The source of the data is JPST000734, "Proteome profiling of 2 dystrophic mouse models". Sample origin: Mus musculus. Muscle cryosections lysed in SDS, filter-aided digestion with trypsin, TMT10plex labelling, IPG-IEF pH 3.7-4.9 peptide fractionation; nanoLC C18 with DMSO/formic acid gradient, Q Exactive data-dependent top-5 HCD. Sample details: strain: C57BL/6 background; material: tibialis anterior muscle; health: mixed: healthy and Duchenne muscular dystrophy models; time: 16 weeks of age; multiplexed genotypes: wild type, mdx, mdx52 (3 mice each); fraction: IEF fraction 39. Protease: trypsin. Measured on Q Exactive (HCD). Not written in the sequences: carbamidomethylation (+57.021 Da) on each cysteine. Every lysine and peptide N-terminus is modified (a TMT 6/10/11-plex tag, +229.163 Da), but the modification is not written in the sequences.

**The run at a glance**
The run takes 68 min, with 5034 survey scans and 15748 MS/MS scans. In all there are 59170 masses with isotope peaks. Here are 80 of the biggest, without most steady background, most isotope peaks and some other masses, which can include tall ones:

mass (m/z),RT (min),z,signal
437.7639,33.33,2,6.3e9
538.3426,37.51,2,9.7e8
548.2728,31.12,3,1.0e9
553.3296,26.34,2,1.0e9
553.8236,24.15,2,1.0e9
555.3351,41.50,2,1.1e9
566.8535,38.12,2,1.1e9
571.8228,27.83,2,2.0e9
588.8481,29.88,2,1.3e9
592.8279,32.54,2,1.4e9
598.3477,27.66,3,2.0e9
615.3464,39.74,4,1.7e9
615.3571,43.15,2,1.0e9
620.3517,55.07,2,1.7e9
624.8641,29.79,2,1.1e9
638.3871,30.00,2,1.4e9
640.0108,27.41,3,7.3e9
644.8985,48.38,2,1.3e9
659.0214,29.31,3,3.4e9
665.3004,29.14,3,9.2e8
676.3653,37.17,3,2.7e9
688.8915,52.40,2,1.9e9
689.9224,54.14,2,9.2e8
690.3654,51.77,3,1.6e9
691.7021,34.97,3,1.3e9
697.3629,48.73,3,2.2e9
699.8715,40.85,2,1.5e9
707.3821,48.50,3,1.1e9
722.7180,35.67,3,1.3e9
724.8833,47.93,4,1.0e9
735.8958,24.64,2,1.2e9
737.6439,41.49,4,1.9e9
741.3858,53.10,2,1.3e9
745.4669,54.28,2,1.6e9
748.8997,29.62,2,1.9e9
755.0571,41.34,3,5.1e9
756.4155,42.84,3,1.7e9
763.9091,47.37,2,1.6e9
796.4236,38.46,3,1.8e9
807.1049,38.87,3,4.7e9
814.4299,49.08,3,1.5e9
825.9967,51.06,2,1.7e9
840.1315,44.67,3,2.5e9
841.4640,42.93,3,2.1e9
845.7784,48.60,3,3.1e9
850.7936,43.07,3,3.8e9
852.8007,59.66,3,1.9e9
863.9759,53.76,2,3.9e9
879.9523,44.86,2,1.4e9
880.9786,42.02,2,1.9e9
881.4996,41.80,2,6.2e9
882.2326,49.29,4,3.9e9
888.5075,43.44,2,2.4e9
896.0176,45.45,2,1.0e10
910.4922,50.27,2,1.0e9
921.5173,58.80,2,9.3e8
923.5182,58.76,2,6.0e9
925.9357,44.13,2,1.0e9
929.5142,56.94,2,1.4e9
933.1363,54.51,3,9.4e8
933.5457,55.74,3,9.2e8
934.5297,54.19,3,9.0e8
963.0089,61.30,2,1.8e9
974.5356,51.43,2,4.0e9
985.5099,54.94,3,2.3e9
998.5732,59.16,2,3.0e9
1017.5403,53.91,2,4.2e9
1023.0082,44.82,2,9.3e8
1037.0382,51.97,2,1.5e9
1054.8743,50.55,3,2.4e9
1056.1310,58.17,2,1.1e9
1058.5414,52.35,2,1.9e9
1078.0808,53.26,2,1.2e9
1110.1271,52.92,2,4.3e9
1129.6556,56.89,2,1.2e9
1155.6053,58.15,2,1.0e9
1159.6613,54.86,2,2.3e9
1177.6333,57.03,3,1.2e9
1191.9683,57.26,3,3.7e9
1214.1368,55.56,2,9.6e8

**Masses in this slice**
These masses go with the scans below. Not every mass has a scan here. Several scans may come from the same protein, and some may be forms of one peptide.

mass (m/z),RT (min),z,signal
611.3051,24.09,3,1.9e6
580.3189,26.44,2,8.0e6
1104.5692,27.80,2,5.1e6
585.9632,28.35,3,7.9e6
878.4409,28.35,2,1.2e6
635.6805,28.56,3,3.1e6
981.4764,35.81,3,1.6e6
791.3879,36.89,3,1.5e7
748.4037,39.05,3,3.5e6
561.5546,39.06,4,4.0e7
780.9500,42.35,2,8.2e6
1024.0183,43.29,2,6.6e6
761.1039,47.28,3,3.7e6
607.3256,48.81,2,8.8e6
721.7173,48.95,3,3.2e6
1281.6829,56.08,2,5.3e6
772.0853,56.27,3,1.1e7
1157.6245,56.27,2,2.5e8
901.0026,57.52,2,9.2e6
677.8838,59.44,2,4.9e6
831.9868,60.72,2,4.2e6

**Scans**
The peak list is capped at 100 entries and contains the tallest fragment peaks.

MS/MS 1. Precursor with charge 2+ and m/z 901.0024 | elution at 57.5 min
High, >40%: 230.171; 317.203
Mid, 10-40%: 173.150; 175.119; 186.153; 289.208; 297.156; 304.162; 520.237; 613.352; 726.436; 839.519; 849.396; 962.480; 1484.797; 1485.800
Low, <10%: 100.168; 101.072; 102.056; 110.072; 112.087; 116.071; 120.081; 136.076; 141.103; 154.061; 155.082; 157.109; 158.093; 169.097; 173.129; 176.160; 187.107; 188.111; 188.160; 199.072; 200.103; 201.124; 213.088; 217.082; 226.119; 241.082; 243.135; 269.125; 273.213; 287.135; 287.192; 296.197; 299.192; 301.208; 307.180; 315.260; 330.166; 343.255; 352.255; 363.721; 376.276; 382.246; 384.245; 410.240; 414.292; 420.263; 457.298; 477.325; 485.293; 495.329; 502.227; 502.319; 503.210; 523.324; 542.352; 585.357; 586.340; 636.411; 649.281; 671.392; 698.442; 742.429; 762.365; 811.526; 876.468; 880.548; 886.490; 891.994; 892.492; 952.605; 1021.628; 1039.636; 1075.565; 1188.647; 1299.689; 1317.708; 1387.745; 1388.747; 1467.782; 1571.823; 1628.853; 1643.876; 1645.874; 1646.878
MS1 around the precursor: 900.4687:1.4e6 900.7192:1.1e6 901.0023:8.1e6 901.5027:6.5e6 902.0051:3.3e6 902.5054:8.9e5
Candidate peptides:
#1 SPAQILISLESEER, probability 99%
Peak labels: 175.119 (y_1), 304.162 (y_2), 520.237 (y_4), 649.281 (y_5), 762.365 (y_6), 849.396 (y_7), 962.480 (y_8), 1075.565 (y_9), 1188.647 (y_10), 1387.745 (y_12), 1484.797 (y_13), 317.203 (b_1), 485.293 (b_3), 613.352 (b_4), 726.436 (b_5), 839.519 (b_6), 952.605 (b_7), 1039.636 (b_8), 157.109 (y_1-H2O), 158.093 (y_1-NH3), 287.135 (y_2-NH3), 502.227 (y_4-H2O), 503.210 (y_4-NH3), 1299.689 (y_11-NH3), 1467.782 (y_13-NH3), 1021.628 (b_8-H2O), 289.208 (a_1), 457.298 (a_3), 585.357 (a_4), 698.442 (a_5), 811.526 (a_6), 891.994 (precursor-H2O(2+)), 892.492 (precursor-NH3(2+)), 141.103 (int. PA-CO), 169.097 (int. PA), 173.129 (int. IS-CO), 199.072 (int. ES-H2O), 200.103 (int. AQ), 201.124 (int. IS), 217.082 (int. ES), 243.135 (int. LE), 297.156 (int. PAQ), 330.166 (int. SLE), 410.240 (int. PAQI), 523.324 (int. PAQIL), 636.411 (int. PAQILI), 101.072 (imm. Q), 102.056 (imm. E), 112.087 (imm. R-NH3), 230.171 (cleaved tag), 1388.747 (y_12 M+1), 1485.800 (y_13 M+1)

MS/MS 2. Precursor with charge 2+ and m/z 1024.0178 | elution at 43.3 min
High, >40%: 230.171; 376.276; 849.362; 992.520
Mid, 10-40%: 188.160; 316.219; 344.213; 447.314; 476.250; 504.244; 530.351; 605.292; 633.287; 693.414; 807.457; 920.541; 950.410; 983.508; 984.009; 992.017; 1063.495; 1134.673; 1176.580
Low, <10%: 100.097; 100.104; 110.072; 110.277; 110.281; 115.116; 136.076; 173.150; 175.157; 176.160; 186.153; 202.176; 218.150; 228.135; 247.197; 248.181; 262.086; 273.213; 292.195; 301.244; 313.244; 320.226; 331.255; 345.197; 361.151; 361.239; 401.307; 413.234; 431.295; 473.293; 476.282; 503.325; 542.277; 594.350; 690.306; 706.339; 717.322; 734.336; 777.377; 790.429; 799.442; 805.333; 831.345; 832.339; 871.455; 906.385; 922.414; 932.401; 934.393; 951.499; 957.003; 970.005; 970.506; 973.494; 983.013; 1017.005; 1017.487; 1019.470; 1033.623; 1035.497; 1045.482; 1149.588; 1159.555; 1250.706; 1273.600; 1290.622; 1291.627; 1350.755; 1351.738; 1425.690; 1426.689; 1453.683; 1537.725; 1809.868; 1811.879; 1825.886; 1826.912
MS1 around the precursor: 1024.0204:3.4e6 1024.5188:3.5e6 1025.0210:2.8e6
Candidate peptides:
#1 NCETDTLINYM(ox)AK, probability 99%
Peak labels: 376.276 (y_1), 447.314 (y_2), 594.350 (y_3), 871.455 (y_5), 344.213 (b_1), 504.244 (b_2), 633.287 (b_3), 734.336 (b_4), 849.362 (b_5), 950.410 (b_6), 1063.495 (b_7), 1176.580 (b_8), 1290.622 (b_9), 1453.683 (b_10), 530.351 (y_3-CH4SO), 693.414 (y_4-CH4SO), 807.457 (y_5-CH4SO), 920.541 (y_6-CH4SO), 1033.623 (y_7-CH4SO), 1134.673 (y_8-CH4SO), 1350.755 (y_10-CH4SO), 831.345 (b_5-H2O), 832.339 (b_5-NH3), 932.401 (b_6-H2O), 1045.482 (b_7-H2O), 1159.555 (b_8-NH3), 1273.600 (b_9-NH3), 316.219 (a_1), 476.250 (a_2), 605.292 (a_3), 706.339 (a_4), 922.414 (a_6), 1035.497 (a_7), 1425.690 (a_10), 992.017 (precursor-CH4SO(2+)), 136.076 (imm. Y), 230.171 (cleaved tag), 992.520 (precursor-CH4SO(2+) M+1), 1291.627 (b_9 M+1), 1426.689 (a_10 M+1)

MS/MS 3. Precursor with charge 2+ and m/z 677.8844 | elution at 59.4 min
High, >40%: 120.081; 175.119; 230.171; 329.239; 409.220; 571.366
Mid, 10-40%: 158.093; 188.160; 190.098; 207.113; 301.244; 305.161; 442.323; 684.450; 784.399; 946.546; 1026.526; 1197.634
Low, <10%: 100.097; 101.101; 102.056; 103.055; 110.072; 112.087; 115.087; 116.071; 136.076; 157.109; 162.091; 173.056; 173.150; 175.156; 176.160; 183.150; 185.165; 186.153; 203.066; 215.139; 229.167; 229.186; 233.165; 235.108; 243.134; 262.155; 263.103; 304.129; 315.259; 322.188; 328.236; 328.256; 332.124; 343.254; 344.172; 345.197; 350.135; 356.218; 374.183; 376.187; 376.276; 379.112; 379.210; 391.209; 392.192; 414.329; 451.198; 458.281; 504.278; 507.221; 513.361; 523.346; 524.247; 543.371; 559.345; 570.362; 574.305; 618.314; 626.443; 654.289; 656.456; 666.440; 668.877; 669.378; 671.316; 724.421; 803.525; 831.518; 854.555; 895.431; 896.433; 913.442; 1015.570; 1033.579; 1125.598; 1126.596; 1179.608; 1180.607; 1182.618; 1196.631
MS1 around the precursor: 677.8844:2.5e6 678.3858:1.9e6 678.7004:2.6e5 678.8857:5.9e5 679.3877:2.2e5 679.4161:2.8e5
Candidate peptides:
#1 VLELFDSFR, probability 99%
Peak labels: 175.119 (y_1), 322.188 (y_2), 409.220 (y_3), 524.247 (y_4), 671.316 (y_5), 784.399 (y_6), 913.442 (y_7), 1026.526 (y_8), 329.239 (b_1), 442.323 (b_2), 571.366 (b_3), 684.450 (b_4), 831.518 (b_5), 946.546 (b_6), 1033.579 (b_7), 157.109 (y_1-H2O), 158.093 (y_1-NH3), 305.161 (y_2-NH3), 391.209 (y_3-H2O), 392.192 (y_3-NH3), 507.221 (y_4-NH3), 654.289 (y_5-NH3), 895.431 (y_7-H2O), 666.440 (b_4-H2O), 1015.570 (b_7-H2O), 301.244 (a_1), 414.329 (a_2), 543.371 (a_3), 656.456 (a_4), 803.525 (a_5), 668.877 (precursor-H2O(2+)), 203.066 (int. DS), 207.113 (int. SF-CO), 215.139 (int. LE-CO), 235.108 (int. SF), 243.134 (int. LE), 263.103 (int. FD), 332.124 (int. FDS-H2O), 350.135 (int. FDS), 356.218 (int. LEL), 376.187 (int. LFD), 102.056 (imm. E), 112.087 (imm. R-NH3), 120.081 (imm. F), 230.171 (cleaved tag), 669.378 (precursor-H2O(2+) M+1), 896.433 (y_7-H2O M+1)

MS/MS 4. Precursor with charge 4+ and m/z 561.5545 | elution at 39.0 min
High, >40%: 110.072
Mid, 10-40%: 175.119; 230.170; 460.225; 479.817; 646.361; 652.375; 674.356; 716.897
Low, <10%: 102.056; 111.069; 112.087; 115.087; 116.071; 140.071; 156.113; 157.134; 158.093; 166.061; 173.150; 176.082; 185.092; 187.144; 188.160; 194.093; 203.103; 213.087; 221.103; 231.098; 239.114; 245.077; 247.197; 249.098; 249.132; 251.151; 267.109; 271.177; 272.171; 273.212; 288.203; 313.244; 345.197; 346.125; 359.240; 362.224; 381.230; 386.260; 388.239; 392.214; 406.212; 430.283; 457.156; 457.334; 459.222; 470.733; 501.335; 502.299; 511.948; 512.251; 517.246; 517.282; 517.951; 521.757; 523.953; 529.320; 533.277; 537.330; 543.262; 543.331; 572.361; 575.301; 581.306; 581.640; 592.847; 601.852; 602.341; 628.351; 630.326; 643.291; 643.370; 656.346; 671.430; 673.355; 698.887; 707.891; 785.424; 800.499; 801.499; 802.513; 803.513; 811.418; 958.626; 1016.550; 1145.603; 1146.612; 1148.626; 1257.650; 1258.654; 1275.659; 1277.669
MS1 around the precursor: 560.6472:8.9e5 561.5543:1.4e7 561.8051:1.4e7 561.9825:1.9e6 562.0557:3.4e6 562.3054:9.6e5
Candidate peptides:
#1 DDTLHETEDVKE(me)AIR, probability 90%
Peak labels: 175.119 (y_1), 288.203 (y_2), 359.240 (y_3), 502.299 (y_4), 430.283 (y_5(2+)), 958.626 (y_6), 479.817 (y_6(2+)), 537.330 (y_7(2+)), 601.852 (y_8(2+)), 652.375 (y_9(2+)), 716.897 (y_10(2+)), 785.424 (y_11(2+)), 523.953 (y_11(3+)), 345.197 (b_1), 460.225 (b_2), 674.356 (b_4), 811.418 (b_5), 406.212 (b_5(2+)), 470.733 (b_6(2+)), 643.291 (b_9(2+)), 581.306 (b_11(3+)), 158.093 (y_1-NH3), 271.177 (y_2-NH3), 592.847 (y_8-H2O(2+)), 643.370 (y_9-H2O(2+)), 707.891 (y_10-H2O(2+)), 543.262 (b_3-H2O), 656.346 (b_4-H2O), 512.251 (b_7-H2O(2+)), 533.277 (a_3), 646.361 (a_4), 203.103 (int. ET-CO), 213.087 (int. ET-H2O), 231.098 (int. ET), 239.114 (int. HE-CO), 245.077 (int. ED), 249.098 (int. HE-H2O), 251.151 (int. LH), 267.109 (int. HE), 346.125 (int. TED), 457.334 (int. VK), 572.361 (int. DVK), 671.430 (int. VKE(me)A), 102.056 (imm. E), 110.072 (imm. H), 112.087 (imm. R-NH3), 230.170 (cleaved tag), 581.640 (b_11(3+) M+1)

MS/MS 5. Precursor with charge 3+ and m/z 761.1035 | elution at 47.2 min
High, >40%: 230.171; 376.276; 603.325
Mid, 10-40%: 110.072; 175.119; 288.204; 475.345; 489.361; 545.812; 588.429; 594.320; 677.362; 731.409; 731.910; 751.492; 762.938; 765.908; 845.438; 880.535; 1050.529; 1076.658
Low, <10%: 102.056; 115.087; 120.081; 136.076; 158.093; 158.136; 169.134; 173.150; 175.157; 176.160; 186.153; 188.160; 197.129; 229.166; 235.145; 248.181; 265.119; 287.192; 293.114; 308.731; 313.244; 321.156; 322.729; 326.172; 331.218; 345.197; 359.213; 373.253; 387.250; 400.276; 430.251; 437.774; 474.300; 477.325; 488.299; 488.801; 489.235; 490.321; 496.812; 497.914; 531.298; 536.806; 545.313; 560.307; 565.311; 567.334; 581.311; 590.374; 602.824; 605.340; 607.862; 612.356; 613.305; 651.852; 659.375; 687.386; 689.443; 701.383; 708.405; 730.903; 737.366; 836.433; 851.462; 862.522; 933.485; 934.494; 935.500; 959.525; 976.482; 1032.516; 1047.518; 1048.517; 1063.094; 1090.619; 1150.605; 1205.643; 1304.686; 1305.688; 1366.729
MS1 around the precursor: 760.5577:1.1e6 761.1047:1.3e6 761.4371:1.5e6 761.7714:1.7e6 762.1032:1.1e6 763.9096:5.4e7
Candidate peptides:
#1 GKETTDDPVEYVLK, probability 99%
Peak labels: 376.276 (y_1), 489.361 (y_2), 588.429 (y_3), 751.492 (y_4), 880.535 (y_5), 1076.658 (y_7), 287.192 (b_1), 322.729 (b_2(2+)), 387.250 (b_3(2+)), 437.774 (b_4(2+)), 488.299 (b_5(2+)), 1090.619 (b_6), 545.812 (b_6(2+)), 1205.643 (b_7), 603.325 (b_7(2+)), 651.852 (b_8(2+)), 701.383 (b_9(2+)), 765.908 (b_10(2+)), 862.522 (y_5-H2O), 536.806 (b_6-H2O(2+)), 594.320 (b_7-H2O(2+)), 169.134 (int. PV-CO), 197.129 (int. PV), 265.119 (int. EY-CO), 293.114 (int. EY), 326.172 (int. PVE), 489.235 (int. PVEY), 102.056 (imm. E), 136.076 (imm. Y), 230.171 (cleaved tag), 488.801 (b_5(2+) M+1)

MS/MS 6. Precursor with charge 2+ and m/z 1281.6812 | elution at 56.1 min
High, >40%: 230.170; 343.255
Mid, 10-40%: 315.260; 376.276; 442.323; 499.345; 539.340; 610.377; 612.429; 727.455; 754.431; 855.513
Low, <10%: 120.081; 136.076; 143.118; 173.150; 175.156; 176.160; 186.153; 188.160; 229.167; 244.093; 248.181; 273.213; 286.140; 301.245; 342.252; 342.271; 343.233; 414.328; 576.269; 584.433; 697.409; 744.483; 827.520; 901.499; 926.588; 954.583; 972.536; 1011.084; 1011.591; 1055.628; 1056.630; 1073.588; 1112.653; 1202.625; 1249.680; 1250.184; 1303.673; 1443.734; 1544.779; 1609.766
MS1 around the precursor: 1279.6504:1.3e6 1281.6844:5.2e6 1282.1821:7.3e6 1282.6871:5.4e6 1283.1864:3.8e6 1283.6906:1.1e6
Candidate peptides:
#1 IVGLDQVTGM(ox)TETAFGSAYK, probability 99%
Peak labels: 376.276 (y_1), 539.340 (y_2), 610.377 (y_3), 697.409 (y_4), 754.431 (y_5), 901.499 (y_6), 972.536 (y_7), 1073.588 (y_8), 1202.625 (y_9), 1303.673 (y_10), 343.255 (b_1), 442.323 (b_2), 499.345 (b_3), 612.429 (b_4), 727.455 (b_5), 855.513 (b_6), 954.583 (b_7), 1055.628 (b_8), 1112.653 (b_9), 1443.734 (y_12-CH4SO), 1544.779 (y_13-CH4SO), 315.260 (a_1), 414.328 (a_2), 584.433 (a_4), 827.520 (a_6), 926.588 (a_7), 1249.680 (precursor-CH4SO(2+)), 244.093 (int. DQ), 286.140 (int. GLD), 120.081 (imm. F), 136.076 (imm. Y), 230.170 (cleaved tag), 1056.630 (b_8 M+1), 1250.184 (precursor-CH4SO(2+) M+1)

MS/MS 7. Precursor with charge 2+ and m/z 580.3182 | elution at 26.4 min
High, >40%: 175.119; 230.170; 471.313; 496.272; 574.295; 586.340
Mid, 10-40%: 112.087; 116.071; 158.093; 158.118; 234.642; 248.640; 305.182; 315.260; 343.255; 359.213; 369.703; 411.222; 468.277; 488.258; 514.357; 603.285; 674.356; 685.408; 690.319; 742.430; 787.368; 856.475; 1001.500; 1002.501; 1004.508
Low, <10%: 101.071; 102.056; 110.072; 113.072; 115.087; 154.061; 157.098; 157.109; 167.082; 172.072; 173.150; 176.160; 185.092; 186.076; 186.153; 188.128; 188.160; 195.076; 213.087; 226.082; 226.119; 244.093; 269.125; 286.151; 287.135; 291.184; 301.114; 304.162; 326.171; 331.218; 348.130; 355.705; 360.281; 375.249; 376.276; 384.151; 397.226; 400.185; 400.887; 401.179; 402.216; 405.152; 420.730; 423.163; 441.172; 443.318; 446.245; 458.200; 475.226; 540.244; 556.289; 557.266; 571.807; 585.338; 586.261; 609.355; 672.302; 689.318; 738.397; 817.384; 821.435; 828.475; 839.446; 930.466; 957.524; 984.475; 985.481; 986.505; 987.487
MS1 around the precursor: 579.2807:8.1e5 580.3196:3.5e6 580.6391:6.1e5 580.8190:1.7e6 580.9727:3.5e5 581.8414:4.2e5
Candidate peptides:
#1 LQDVGNER, probability 99%
Peak labels: 175.119 (y_1), 304.162 (y_2), 475.226 (y_4), 574.295 (y_5), 689.318 (y_6), 817.384 (y_7), 343.255 (b_1), 471.313 (b_2), 586.340 (b_3), 685.408 (b_4), 742.430 (b_5), 856.475 (b_6), 157.109 (y_1-H2O), 158.093 (y_1-NH3), 286.151 (y_2-H2O), 287.135 (y_2-NH3), 401.179 (y_3-NH3), 458.200 (y_4-NH3), 556.289 (y_5-H2O), 557.266 (y_5-NH3), 672.302 (y_6-NH3), 400.185 (y_7-H2O(2+)), 839.446 (b_6-NH3), 315.260 (a_1), 443.318 (a_2), 828.475 (a_6), 571.807 (precursor-NH3(2+)), 301.114 (int. GNE), 101.071 (imm. Q), 102.056 (imm. E), 112.087 (imm. R-NH3), 230.170 (cleaved tag)

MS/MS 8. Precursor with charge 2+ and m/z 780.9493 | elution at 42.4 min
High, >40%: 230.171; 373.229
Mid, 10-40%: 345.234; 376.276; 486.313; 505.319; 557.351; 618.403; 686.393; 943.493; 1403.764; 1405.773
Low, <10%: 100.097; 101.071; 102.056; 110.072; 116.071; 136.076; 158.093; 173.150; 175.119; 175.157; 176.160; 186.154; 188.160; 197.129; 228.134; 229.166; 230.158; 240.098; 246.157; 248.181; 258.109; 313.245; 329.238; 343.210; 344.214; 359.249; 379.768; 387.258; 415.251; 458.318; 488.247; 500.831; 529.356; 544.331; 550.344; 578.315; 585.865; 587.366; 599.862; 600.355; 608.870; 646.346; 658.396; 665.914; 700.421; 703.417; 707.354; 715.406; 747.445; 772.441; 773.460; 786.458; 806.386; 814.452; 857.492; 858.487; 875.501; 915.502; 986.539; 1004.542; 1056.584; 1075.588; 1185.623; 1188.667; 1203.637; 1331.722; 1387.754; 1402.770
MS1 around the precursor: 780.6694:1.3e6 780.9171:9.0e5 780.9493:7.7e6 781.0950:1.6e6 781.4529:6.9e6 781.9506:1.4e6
Candidate peptides:
#1 E(me)LAEQELEK, probability 90%
Peak labels: 376.276 (y_1), 505.319 (y_2), 618.403 (y_3), 747.445 (y_4), 875.501 (y_5), 1004.542 (y_6), 1075.588 (y_7), 1188.667 (y_8), 373.229 (b_1), 486.313 (b_2), 557.351 (b_3), 686.393 (b_4), 814.452 (b_5), 943.493 (b_6), 1056.584 (b_7), 1185.623 (b_8), 359.249 (y_1-NH3), 857.492 (y_5-H2O), 986.539 (y_6-H2O), 345.234 (a_1), 458.318 (a_2), 529.356 (a_3), 658.396 (a_4), 786.458 (a_5), 915.502 (a_6), 772.441 (precursor-NH3(2+)), 240.098 (int. EQ-H2O), 258.109 (int. EQ), 101.071 (imm. Q), 102.056 (imm. E), 230.171 (cleaved tag)

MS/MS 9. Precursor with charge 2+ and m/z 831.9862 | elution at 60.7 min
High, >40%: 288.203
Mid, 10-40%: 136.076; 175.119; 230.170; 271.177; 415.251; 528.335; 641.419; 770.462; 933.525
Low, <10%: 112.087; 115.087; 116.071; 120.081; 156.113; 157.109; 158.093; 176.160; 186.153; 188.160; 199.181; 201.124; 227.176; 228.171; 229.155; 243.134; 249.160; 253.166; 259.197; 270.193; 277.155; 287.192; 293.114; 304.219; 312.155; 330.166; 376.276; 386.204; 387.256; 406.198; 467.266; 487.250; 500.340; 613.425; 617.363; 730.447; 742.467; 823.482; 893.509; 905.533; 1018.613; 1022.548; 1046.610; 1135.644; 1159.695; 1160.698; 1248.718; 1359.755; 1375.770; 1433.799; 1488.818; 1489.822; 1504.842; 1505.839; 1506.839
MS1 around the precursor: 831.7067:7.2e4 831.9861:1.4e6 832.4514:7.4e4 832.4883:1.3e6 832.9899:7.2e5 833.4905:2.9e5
Candidate peptides:
#1 GQLLEYILTDLR, probability 99%
Peak labels: 175.119 (y_1), 288.203 (y_2), 617.363 (y_5), 730.447 (y_6), 893.509 (y_7), 1022.548 (y_8), 1135.644 (y_9), 1248.718 (y_10), 287.192 (b_1), 415.251 (b_2), 528.335 (b_3), 641.419 (b_4), 770.462 (b_5), 933.525 (b_6), 1046.610 (b_7), 1159.695 (b_8), 1375.770 (b_10), 157.109 (y_1-H2O), 158.093 (y_1-NH3), 270.193 (y_2-H2O), 271.177 (y_2-NH3), 386.204 (y_3-NH3), 487.250 (y_4-NH3), 1359.755 (y_11-NH3), 259.197 (a_1), 387.256 (a_2), 500.340 (a_3), 613.425 (a_4), 742.467 (a_5), 905.533 (a_6), 1018.613 (a_7), 199.181 (int. LL-CO), 227.176 (int. LL), 243.134 (int. LE), 249.160 (int. YI-CO), 277.155 (int. YI), 293.114 (int. EY), 312.155 (int. LTD-H2O), 330.166 (int. LTD), 406.198 (int. LEY), 112.087 (imm. R-NH3), 136.076 (imm. Y), 230.170 (cleaved tag), 1160.698 (b_8 M+1)

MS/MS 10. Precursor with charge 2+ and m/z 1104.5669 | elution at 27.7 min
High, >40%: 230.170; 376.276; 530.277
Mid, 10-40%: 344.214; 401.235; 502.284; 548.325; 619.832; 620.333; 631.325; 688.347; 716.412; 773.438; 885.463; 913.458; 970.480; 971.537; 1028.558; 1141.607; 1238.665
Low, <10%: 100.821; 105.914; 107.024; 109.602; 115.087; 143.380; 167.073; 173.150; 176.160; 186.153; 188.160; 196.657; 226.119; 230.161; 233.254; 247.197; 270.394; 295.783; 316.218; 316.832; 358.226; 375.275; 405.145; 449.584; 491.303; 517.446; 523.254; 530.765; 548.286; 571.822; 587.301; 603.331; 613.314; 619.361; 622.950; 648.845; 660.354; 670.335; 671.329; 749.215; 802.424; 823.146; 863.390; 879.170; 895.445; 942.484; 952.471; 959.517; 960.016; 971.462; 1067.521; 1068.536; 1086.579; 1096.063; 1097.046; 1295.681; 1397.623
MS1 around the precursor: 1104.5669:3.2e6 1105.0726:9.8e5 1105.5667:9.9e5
Candidate peptides:
#1 NGETGPQGPP(ox)GPTGPAGDK, probability 90%
Peak labels: 376.276 (y_1), 491.303 (y_2), 548.325 (y_3), 619.361 (y_4), 716.412 (y_5), 773.438 (y_6), 971.537 (y_8), 1028.558 (y_9), 1141.607 (y_10), 1238.665 (y_11), 619.832 (y_11(2+)), 1295.681 (y_12), 344.214 (b_1), 401.235 (b_2), 530.277 (b_3), 631.325 (b_4), 688.347 (b_5), 913.458 (b_7), 970.480 (b_8), 613.314 (b_4-H2O), 670.335 (b_5-H2O), 895.445 (b_7-H2O), 952.471 (b_8-H2O), 316.218 (a_1), 502.284 (a_3), 603.331 (a_4), 660.354 (a_5), 885.463 (a_7), 942.484 (a_8), 1096.063 (precursor-NH3(2+)), 226.119 (int. PQ), 523.254 (int. PP(ox)GPTG), 230.170 (cleaved tag), 620.333 (y_11(2+) M+1)

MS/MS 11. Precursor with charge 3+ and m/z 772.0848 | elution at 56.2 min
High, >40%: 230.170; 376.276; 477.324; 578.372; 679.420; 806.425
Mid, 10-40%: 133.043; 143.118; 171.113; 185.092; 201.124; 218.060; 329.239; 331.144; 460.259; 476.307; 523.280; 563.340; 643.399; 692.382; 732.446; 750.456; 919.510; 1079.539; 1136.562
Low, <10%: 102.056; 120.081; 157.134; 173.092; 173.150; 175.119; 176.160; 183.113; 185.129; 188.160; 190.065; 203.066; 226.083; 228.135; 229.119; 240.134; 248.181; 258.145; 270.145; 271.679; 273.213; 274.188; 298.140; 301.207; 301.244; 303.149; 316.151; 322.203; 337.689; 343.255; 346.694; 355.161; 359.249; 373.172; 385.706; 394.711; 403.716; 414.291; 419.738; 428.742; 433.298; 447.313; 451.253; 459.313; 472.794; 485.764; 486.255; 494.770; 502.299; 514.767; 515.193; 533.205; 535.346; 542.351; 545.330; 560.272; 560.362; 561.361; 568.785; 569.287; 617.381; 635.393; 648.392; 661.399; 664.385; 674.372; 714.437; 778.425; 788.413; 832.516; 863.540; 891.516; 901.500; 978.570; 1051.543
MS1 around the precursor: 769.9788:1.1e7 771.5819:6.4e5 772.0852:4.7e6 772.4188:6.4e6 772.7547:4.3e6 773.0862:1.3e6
Candidate peptides:
#1 VFSENLCGLSDLATTTK, probability 99%
Peak labels: 376.276 (y_1), 477.324 (y_2), 578.372 (y_3), 679.420 (y_4), 750.456 (y_5), 863.540 (y_6), 978.570 (y_7), 329.239 (b_1), 476.307 (b_2), 563.340 (b_3), 692.382 (b_4), 806.425 (b_5), 919.510 (b_6), 1079.539 (b_7), 1136.562 (b_8), 359.249 (y_1-NH3), 459.313 (y_2-H2O), 560.362 (y_3-H2O), 732.446 (y_5-H2O), 545.330 (b_3-H2O), 674.372 (b_4-H2O), 788.413 (b_5-H2O), 901.500 (b_6-H2O), 301.244 (a_1), 535.346 (a_3), 664.385 (a_4), 778.425 (a_5), 891.516 (a_6), 1051.543 (a_7), 143.118 (int. GL-CO), 157.134 (int. LA-CO), 171.113 (int. GL), 173.092 (int. AT), 183.113 (int. LS-H2O), 185.129 (int. LA), 190.065 (int. CG-CO), 201.124 (int. LS), 203.066 (int. SD), 218.060 (int. CG), 228.135 (int. NL), 229.119 (int. DL), 240.134 (int. GLS-H2O), 258.145 (int. GLS), 298.140 (int. LSD-H2O), 316.151 (int. LSD), 331.144 (int. LCG), 373.172 (int. GLSD), 102.056 (imm. E), 120.081 (imm. F), 133.043 (imm. C(cam)), 230.170 (cleaved tag)

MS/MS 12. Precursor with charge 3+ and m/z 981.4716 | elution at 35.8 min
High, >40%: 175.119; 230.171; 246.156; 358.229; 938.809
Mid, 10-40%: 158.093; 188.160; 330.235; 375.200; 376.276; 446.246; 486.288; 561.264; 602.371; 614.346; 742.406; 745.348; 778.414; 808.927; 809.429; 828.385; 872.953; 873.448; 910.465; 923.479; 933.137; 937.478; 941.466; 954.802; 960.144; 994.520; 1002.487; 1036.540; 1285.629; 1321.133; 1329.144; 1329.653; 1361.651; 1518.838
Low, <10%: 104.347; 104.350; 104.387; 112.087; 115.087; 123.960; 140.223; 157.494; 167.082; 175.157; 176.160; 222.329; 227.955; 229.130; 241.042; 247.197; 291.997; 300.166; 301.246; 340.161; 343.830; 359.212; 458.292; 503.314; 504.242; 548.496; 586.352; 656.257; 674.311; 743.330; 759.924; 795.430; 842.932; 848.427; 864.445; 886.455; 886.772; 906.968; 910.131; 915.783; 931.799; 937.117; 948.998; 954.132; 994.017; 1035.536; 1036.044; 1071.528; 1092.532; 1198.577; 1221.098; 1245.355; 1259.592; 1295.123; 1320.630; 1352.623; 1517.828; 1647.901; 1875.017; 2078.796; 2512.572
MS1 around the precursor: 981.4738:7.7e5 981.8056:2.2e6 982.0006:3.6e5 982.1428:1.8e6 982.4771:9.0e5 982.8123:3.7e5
Candidate peptides:
#1 QQQQMEQEKQELM(ox)ASM(ox)EEAR, probability 99%
Peak labels: 175.119 (y_1), 246.156 (y_2), 375.200 (y_3), 504.242 (y_4), 358.229 (b_1), 486.288 (b_2), 614.346 (b_3), 742.406 (b_4), 873.448 (b_5), 1002.487 (b_6), 1259.592 (b_8), 808.927 (b_9(2+)), 872.953 (b_10(2+)), 937.478 (b_11(2+)), 994.017 (b_12(2+)), 158.093 (y_1-NH3), 229.130 (y_2-NH3), 674.311 (y_6-CH4SO), 745.348 (y_7-CH4SO), 864.445 (b_10-NH3(2+)), 330.235 (a_1), 458.292 (a_2), 586.352 (a_3), 960.144 (precursor-CH4SO(3+)), 112.087 (imm. R-NH3), 230.171 (cleaved tag), 809.429 (b_9(2+) M+1)

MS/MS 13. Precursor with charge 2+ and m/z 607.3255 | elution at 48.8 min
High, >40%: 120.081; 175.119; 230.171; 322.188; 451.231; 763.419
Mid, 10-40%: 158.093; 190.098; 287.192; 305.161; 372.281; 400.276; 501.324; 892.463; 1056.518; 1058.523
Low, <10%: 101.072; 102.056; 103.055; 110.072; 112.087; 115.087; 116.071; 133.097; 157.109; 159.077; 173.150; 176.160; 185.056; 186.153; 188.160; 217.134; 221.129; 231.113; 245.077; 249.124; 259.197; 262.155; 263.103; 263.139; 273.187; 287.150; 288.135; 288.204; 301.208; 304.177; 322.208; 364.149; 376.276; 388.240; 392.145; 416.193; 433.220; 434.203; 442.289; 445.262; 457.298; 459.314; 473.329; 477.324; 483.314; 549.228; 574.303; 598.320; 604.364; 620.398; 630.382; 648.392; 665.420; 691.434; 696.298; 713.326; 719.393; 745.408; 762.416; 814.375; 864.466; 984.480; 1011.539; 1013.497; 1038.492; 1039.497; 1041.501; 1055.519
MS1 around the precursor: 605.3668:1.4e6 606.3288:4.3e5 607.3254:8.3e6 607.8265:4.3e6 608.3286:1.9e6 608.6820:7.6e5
Candidate peptides:
#1 GITFDEFR, probability 99%
Peak labels: 175.119 (y_1), 322.188 (y_2), 451.231 (y_3), 713.326 (y_5), 814.375 (y_6), 287.192 (b_1), 400.276 (b_2), 501.324 (b_3), 648.392 (b_4), 763.419 (b_5), 892.463 (b_6), 157.109 (y_1-H2O), 158.093 (y_1-NH3), 304.177 (y_2-H2O), 305.161 (y_2-NH3), 433.220 (y_3-H2O), 434.203 (y_3-NH3), 549.228 (y_4-NH3), 696.298 (y_5-NH3), 483.314 (b_3-H2O), 630.382 (b_4-H2O), 745.408 (b_5-H2O), 259.197 (a_1), 372.281 (a_2), 473.329 (a_3), 620.398 (a_4), 864.466 (a_6), 598.320 (precursor-H2O(2+)), 221.129 (int. TF-CO), 231.113 (int. TF-H2O), 245.077 (int. DE), 249.124 (int. TF), 263.103 (int. FD), 364.149 (int. TFD), 392.145 (int. FDE), 102.056 (imm. E), 112.087 (imm. R-NH3), 120.081 (imm. F), 230.171 (cleaved tag)

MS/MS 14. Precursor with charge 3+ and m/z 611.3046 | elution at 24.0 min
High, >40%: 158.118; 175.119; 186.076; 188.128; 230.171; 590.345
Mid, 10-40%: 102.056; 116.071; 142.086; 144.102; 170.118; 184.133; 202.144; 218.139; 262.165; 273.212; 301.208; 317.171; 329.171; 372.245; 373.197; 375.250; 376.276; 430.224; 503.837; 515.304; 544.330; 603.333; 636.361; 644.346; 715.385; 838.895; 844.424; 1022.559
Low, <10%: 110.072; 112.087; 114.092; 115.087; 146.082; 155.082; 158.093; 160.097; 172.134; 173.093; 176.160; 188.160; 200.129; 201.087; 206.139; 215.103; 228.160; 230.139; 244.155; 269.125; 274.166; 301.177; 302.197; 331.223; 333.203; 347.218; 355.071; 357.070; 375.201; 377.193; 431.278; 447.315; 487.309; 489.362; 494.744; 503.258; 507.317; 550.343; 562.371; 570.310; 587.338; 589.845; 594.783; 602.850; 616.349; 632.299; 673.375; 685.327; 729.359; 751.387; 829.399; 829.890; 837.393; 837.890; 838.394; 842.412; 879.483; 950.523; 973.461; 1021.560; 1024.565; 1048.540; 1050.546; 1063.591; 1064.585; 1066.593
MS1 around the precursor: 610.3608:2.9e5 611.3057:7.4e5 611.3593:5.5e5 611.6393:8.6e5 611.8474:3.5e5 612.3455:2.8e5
Candidate peptides:
#1 AAE(me)EAEEAREQAER, probability 90%
Peak labels: 175.119 (y_1), 375.201 (y_3), 503.258 (y_4), 632.299 (y_5), 430.224 (y_7(2+)), 494.744 (y_8(2+)), 594.783 (y_10(2+)), 301.208 (b_1), 372.245 (b_2), 515.304 (b_3), 644.346 (b_4), 715.385 (b_5), 844.424 (b_6), 973.461 (b_7), 729.359 (b_11(2+)), 829.399 (b_13(2+)), 158.093 (y_1-NH3), 842.412 (y_7-NH3), 273.212 (a_1), 487.309 (a_3), 616.349 (a_4), 102.056 (imm. E), 112.087 (imm. R-NH3), 230.171 (cleaved tag)

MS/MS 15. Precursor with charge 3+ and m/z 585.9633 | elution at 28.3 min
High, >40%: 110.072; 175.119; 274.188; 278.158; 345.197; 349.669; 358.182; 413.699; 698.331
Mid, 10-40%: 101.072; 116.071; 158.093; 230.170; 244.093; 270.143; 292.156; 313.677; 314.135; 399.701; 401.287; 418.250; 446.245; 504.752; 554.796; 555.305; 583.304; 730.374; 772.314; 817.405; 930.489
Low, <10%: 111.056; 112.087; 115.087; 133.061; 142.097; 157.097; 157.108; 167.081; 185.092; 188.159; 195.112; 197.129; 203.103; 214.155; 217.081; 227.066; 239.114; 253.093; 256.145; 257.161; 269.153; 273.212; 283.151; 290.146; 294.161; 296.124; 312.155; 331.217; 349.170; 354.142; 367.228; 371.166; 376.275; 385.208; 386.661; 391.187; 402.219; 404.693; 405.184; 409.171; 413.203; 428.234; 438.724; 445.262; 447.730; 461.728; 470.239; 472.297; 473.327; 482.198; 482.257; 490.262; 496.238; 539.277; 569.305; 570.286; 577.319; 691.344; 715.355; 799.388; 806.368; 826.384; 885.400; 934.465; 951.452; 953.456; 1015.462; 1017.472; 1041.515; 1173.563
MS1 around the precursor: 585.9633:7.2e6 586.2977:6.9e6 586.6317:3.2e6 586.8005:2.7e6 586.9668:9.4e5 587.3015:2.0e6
Candidate peptides:
#1 DTHDQLSE(me)PSEVR, probability 90%
Peak labels: 175.119 (y_1), 274.188 (y_2), 490.262 (y_4), 294.161 (y_5(2+)), 730.374 (y_6), 817.405 (y_7), 930.489 (y_8), 345.197 (b_1), 446.245 (b_2), 583.304 (b_3), 292.156 (b_3(2+)), 698.331 (b_4), 349.669 (b_4(2+)), 826.384 (b_5), 413.699 (b_5(2+)), 470.239 (b_6(2+)), 157.108 (y_1-H2O), 158.093 (y_1-NH3), 257.161 (y_2-NH3), 569.305 (y_5-H2O), 570.286 (y_5-NH3), 799.388 (y_7-H2O), 1041.515 (y_9-NH3), 428.234 (b_2-H2O), 283.151 (b_3-H2O(2+)), 404.693 (b_5-H2O(2+)), 405.184 (b_5-NH3(2+)), 461.728 (b_6-NH3(2+)), 504.752 (b_7-H2O(2+)), 418.250 (a_2), 555.305 (a_3), 157.097 (int. PS-CO), 167.081 (int. PS-H2O), 185.092 (int. PS), 217.081 (int. SE), 239.114 (int. TH), 244.093 (int. DQ), 253.093 (int. HD), 296.124 (int. PSE-H2O), 314.135 (int. PSE), 354.142 (int. THD), 413.203 (int. PSEV), 482.198 (int. THDQ), 101.072 (imm. Q), 110.072 (imm. H), 112.087 (imm. R-NH3), 230.170 (cleaved tag)

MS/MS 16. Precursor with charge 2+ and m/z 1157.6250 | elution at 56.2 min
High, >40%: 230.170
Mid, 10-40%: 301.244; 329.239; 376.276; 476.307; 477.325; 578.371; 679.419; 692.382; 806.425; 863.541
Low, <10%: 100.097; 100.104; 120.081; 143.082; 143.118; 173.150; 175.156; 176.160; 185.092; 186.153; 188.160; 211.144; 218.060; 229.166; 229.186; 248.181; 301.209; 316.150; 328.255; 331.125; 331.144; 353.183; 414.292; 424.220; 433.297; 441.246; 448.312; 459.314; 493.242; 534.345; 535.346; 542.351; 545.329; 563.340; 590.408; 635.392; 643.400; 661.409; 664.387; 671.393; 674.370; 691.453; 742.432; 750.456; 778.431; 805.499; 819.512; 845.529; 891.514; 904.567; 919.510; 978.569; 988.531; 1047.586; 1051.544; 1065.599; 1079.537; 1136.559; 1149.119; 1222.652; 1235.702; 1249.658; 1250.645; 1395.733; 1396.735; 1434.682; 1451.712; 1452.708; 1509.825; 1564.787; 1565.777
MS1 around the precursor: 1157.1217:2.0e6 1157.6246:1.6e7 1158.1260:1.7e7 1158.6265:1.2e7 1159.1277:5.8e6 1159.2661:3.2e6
Same neutral mass as scan 11, at another charge and at about the same time. Recurring here: that scan's b_8, y_1, y_2, y_3, y_4, y_5, y_6 and y_7.
Candidate peptides:
#1 VFSENLCGLSDLATTTK, probability 99%
Peak labels: 376.276 (y_1), 477.325 (y_2), 578.371 (y_3), 679.419 (y_4), 750.456 (y_5), 863.541 (y_6), 978.569 (y_7), 1065.599 (y_8), 1235.702 (y_10), 1395.733 (y_11), 329.239 (b_1), 476.307 (b_2), 563.340 (b_3), 692.382 (b_4), 806.425 (b_5), 919.510 (b_6), 1079.537 (b_7), 1136.559 (b_8), 1451.712 (b_11), 1564.787 (b_12), 459.314 (y_2-H2O), 661.409 (y_4-H2O), 845.529 (y_6-H2O), 1047.586 (y_8-H2O), 545.329 (b_3-H2O), 674.370 (b_4-H2O), 1434.682 (b_11-NH3), 301.244 (a_1), 448.312 (a_2), 535.346 (a_3), 664.387 (a_4), 778.431 (a_5), 891.514 (a_6), 1051.544 (a_7), 1149.119 (precursor-NH3(2+)), 218.060 (int. CG), 316.150 (int. LSD), 331.125 (int. SEN), 331.144 (int. LCG), 120.081 (imm. F), 230.170 (cleaved tag), 1396.735 (y_11 M+1), 1452.708 (b_11 M+1)

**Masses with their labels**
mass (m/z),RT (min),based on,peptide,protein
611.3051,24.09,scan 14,AAE(me)EAEEAREQAER,Plec
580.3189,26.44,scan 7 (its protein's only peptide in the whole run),LQDVGNER,Thnsl1 (rests on one peptide)
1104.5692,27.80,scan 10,NGETGPQGPP(ox)GPTGPAGDK,Col3a1
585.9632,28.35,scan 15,DTHDQLSE(me)PSEVR,Plec
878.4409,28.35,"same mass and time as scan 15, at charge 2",DTHDQLSE(me)PSEVR,Plec
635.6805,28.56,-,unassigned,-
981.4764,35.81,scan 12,QQQQMEQEKQELM(ox)ASM(ox)EEAR,Plec
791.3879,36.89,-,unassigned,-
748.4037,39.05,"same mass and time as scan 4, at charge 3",DDTLHETEDVKE(me)AIR,Uqcrb
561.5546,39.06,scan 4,DDTLHETEDVKE(me)AIR,Uqcrb
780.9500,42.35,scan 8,E(me)LAEQELEK,Plec
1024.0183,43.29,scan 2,NCETDTLINYM(ox)AK,Sec24c
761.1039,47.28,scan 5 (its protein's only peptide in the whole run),GKETTDDPVEYVLK,Hykk (rests on one peptide)
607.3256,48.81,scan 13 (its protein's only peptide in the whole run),GITFDEFR,Micu3 (rests on one peptide)
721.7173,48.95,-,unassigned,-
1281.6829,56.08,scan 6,IVGLDQVTGM(ox)TETAFGSAYK,Myh10
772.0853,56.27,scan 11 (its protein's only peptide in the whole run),VFSENLCGLSDLATTTK,Mybph (rests on one peptide)
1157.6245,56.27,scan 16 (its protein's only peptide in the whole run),VFSENLCGLSDLATTTK,Mybph (rests on one peptide)
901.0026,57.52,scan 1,SPAQILISLESEER,Dmd
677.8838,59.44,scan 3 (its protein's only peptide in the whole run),VLELFDSFR,Sacs (rests on one peptide)
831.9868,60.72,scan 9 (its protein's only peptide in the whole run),GQLLEYILTDLR,Mdga1 (rests on one peptide)

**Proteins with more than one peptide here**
- Scans 8, 12, 14 and 15: 4 peptides of Plectin (Plec, Q9QXS1). These scans cover residues 1833-1841, 2234-2247, 2682-2701 and 3976-3988 of its 4691 residues.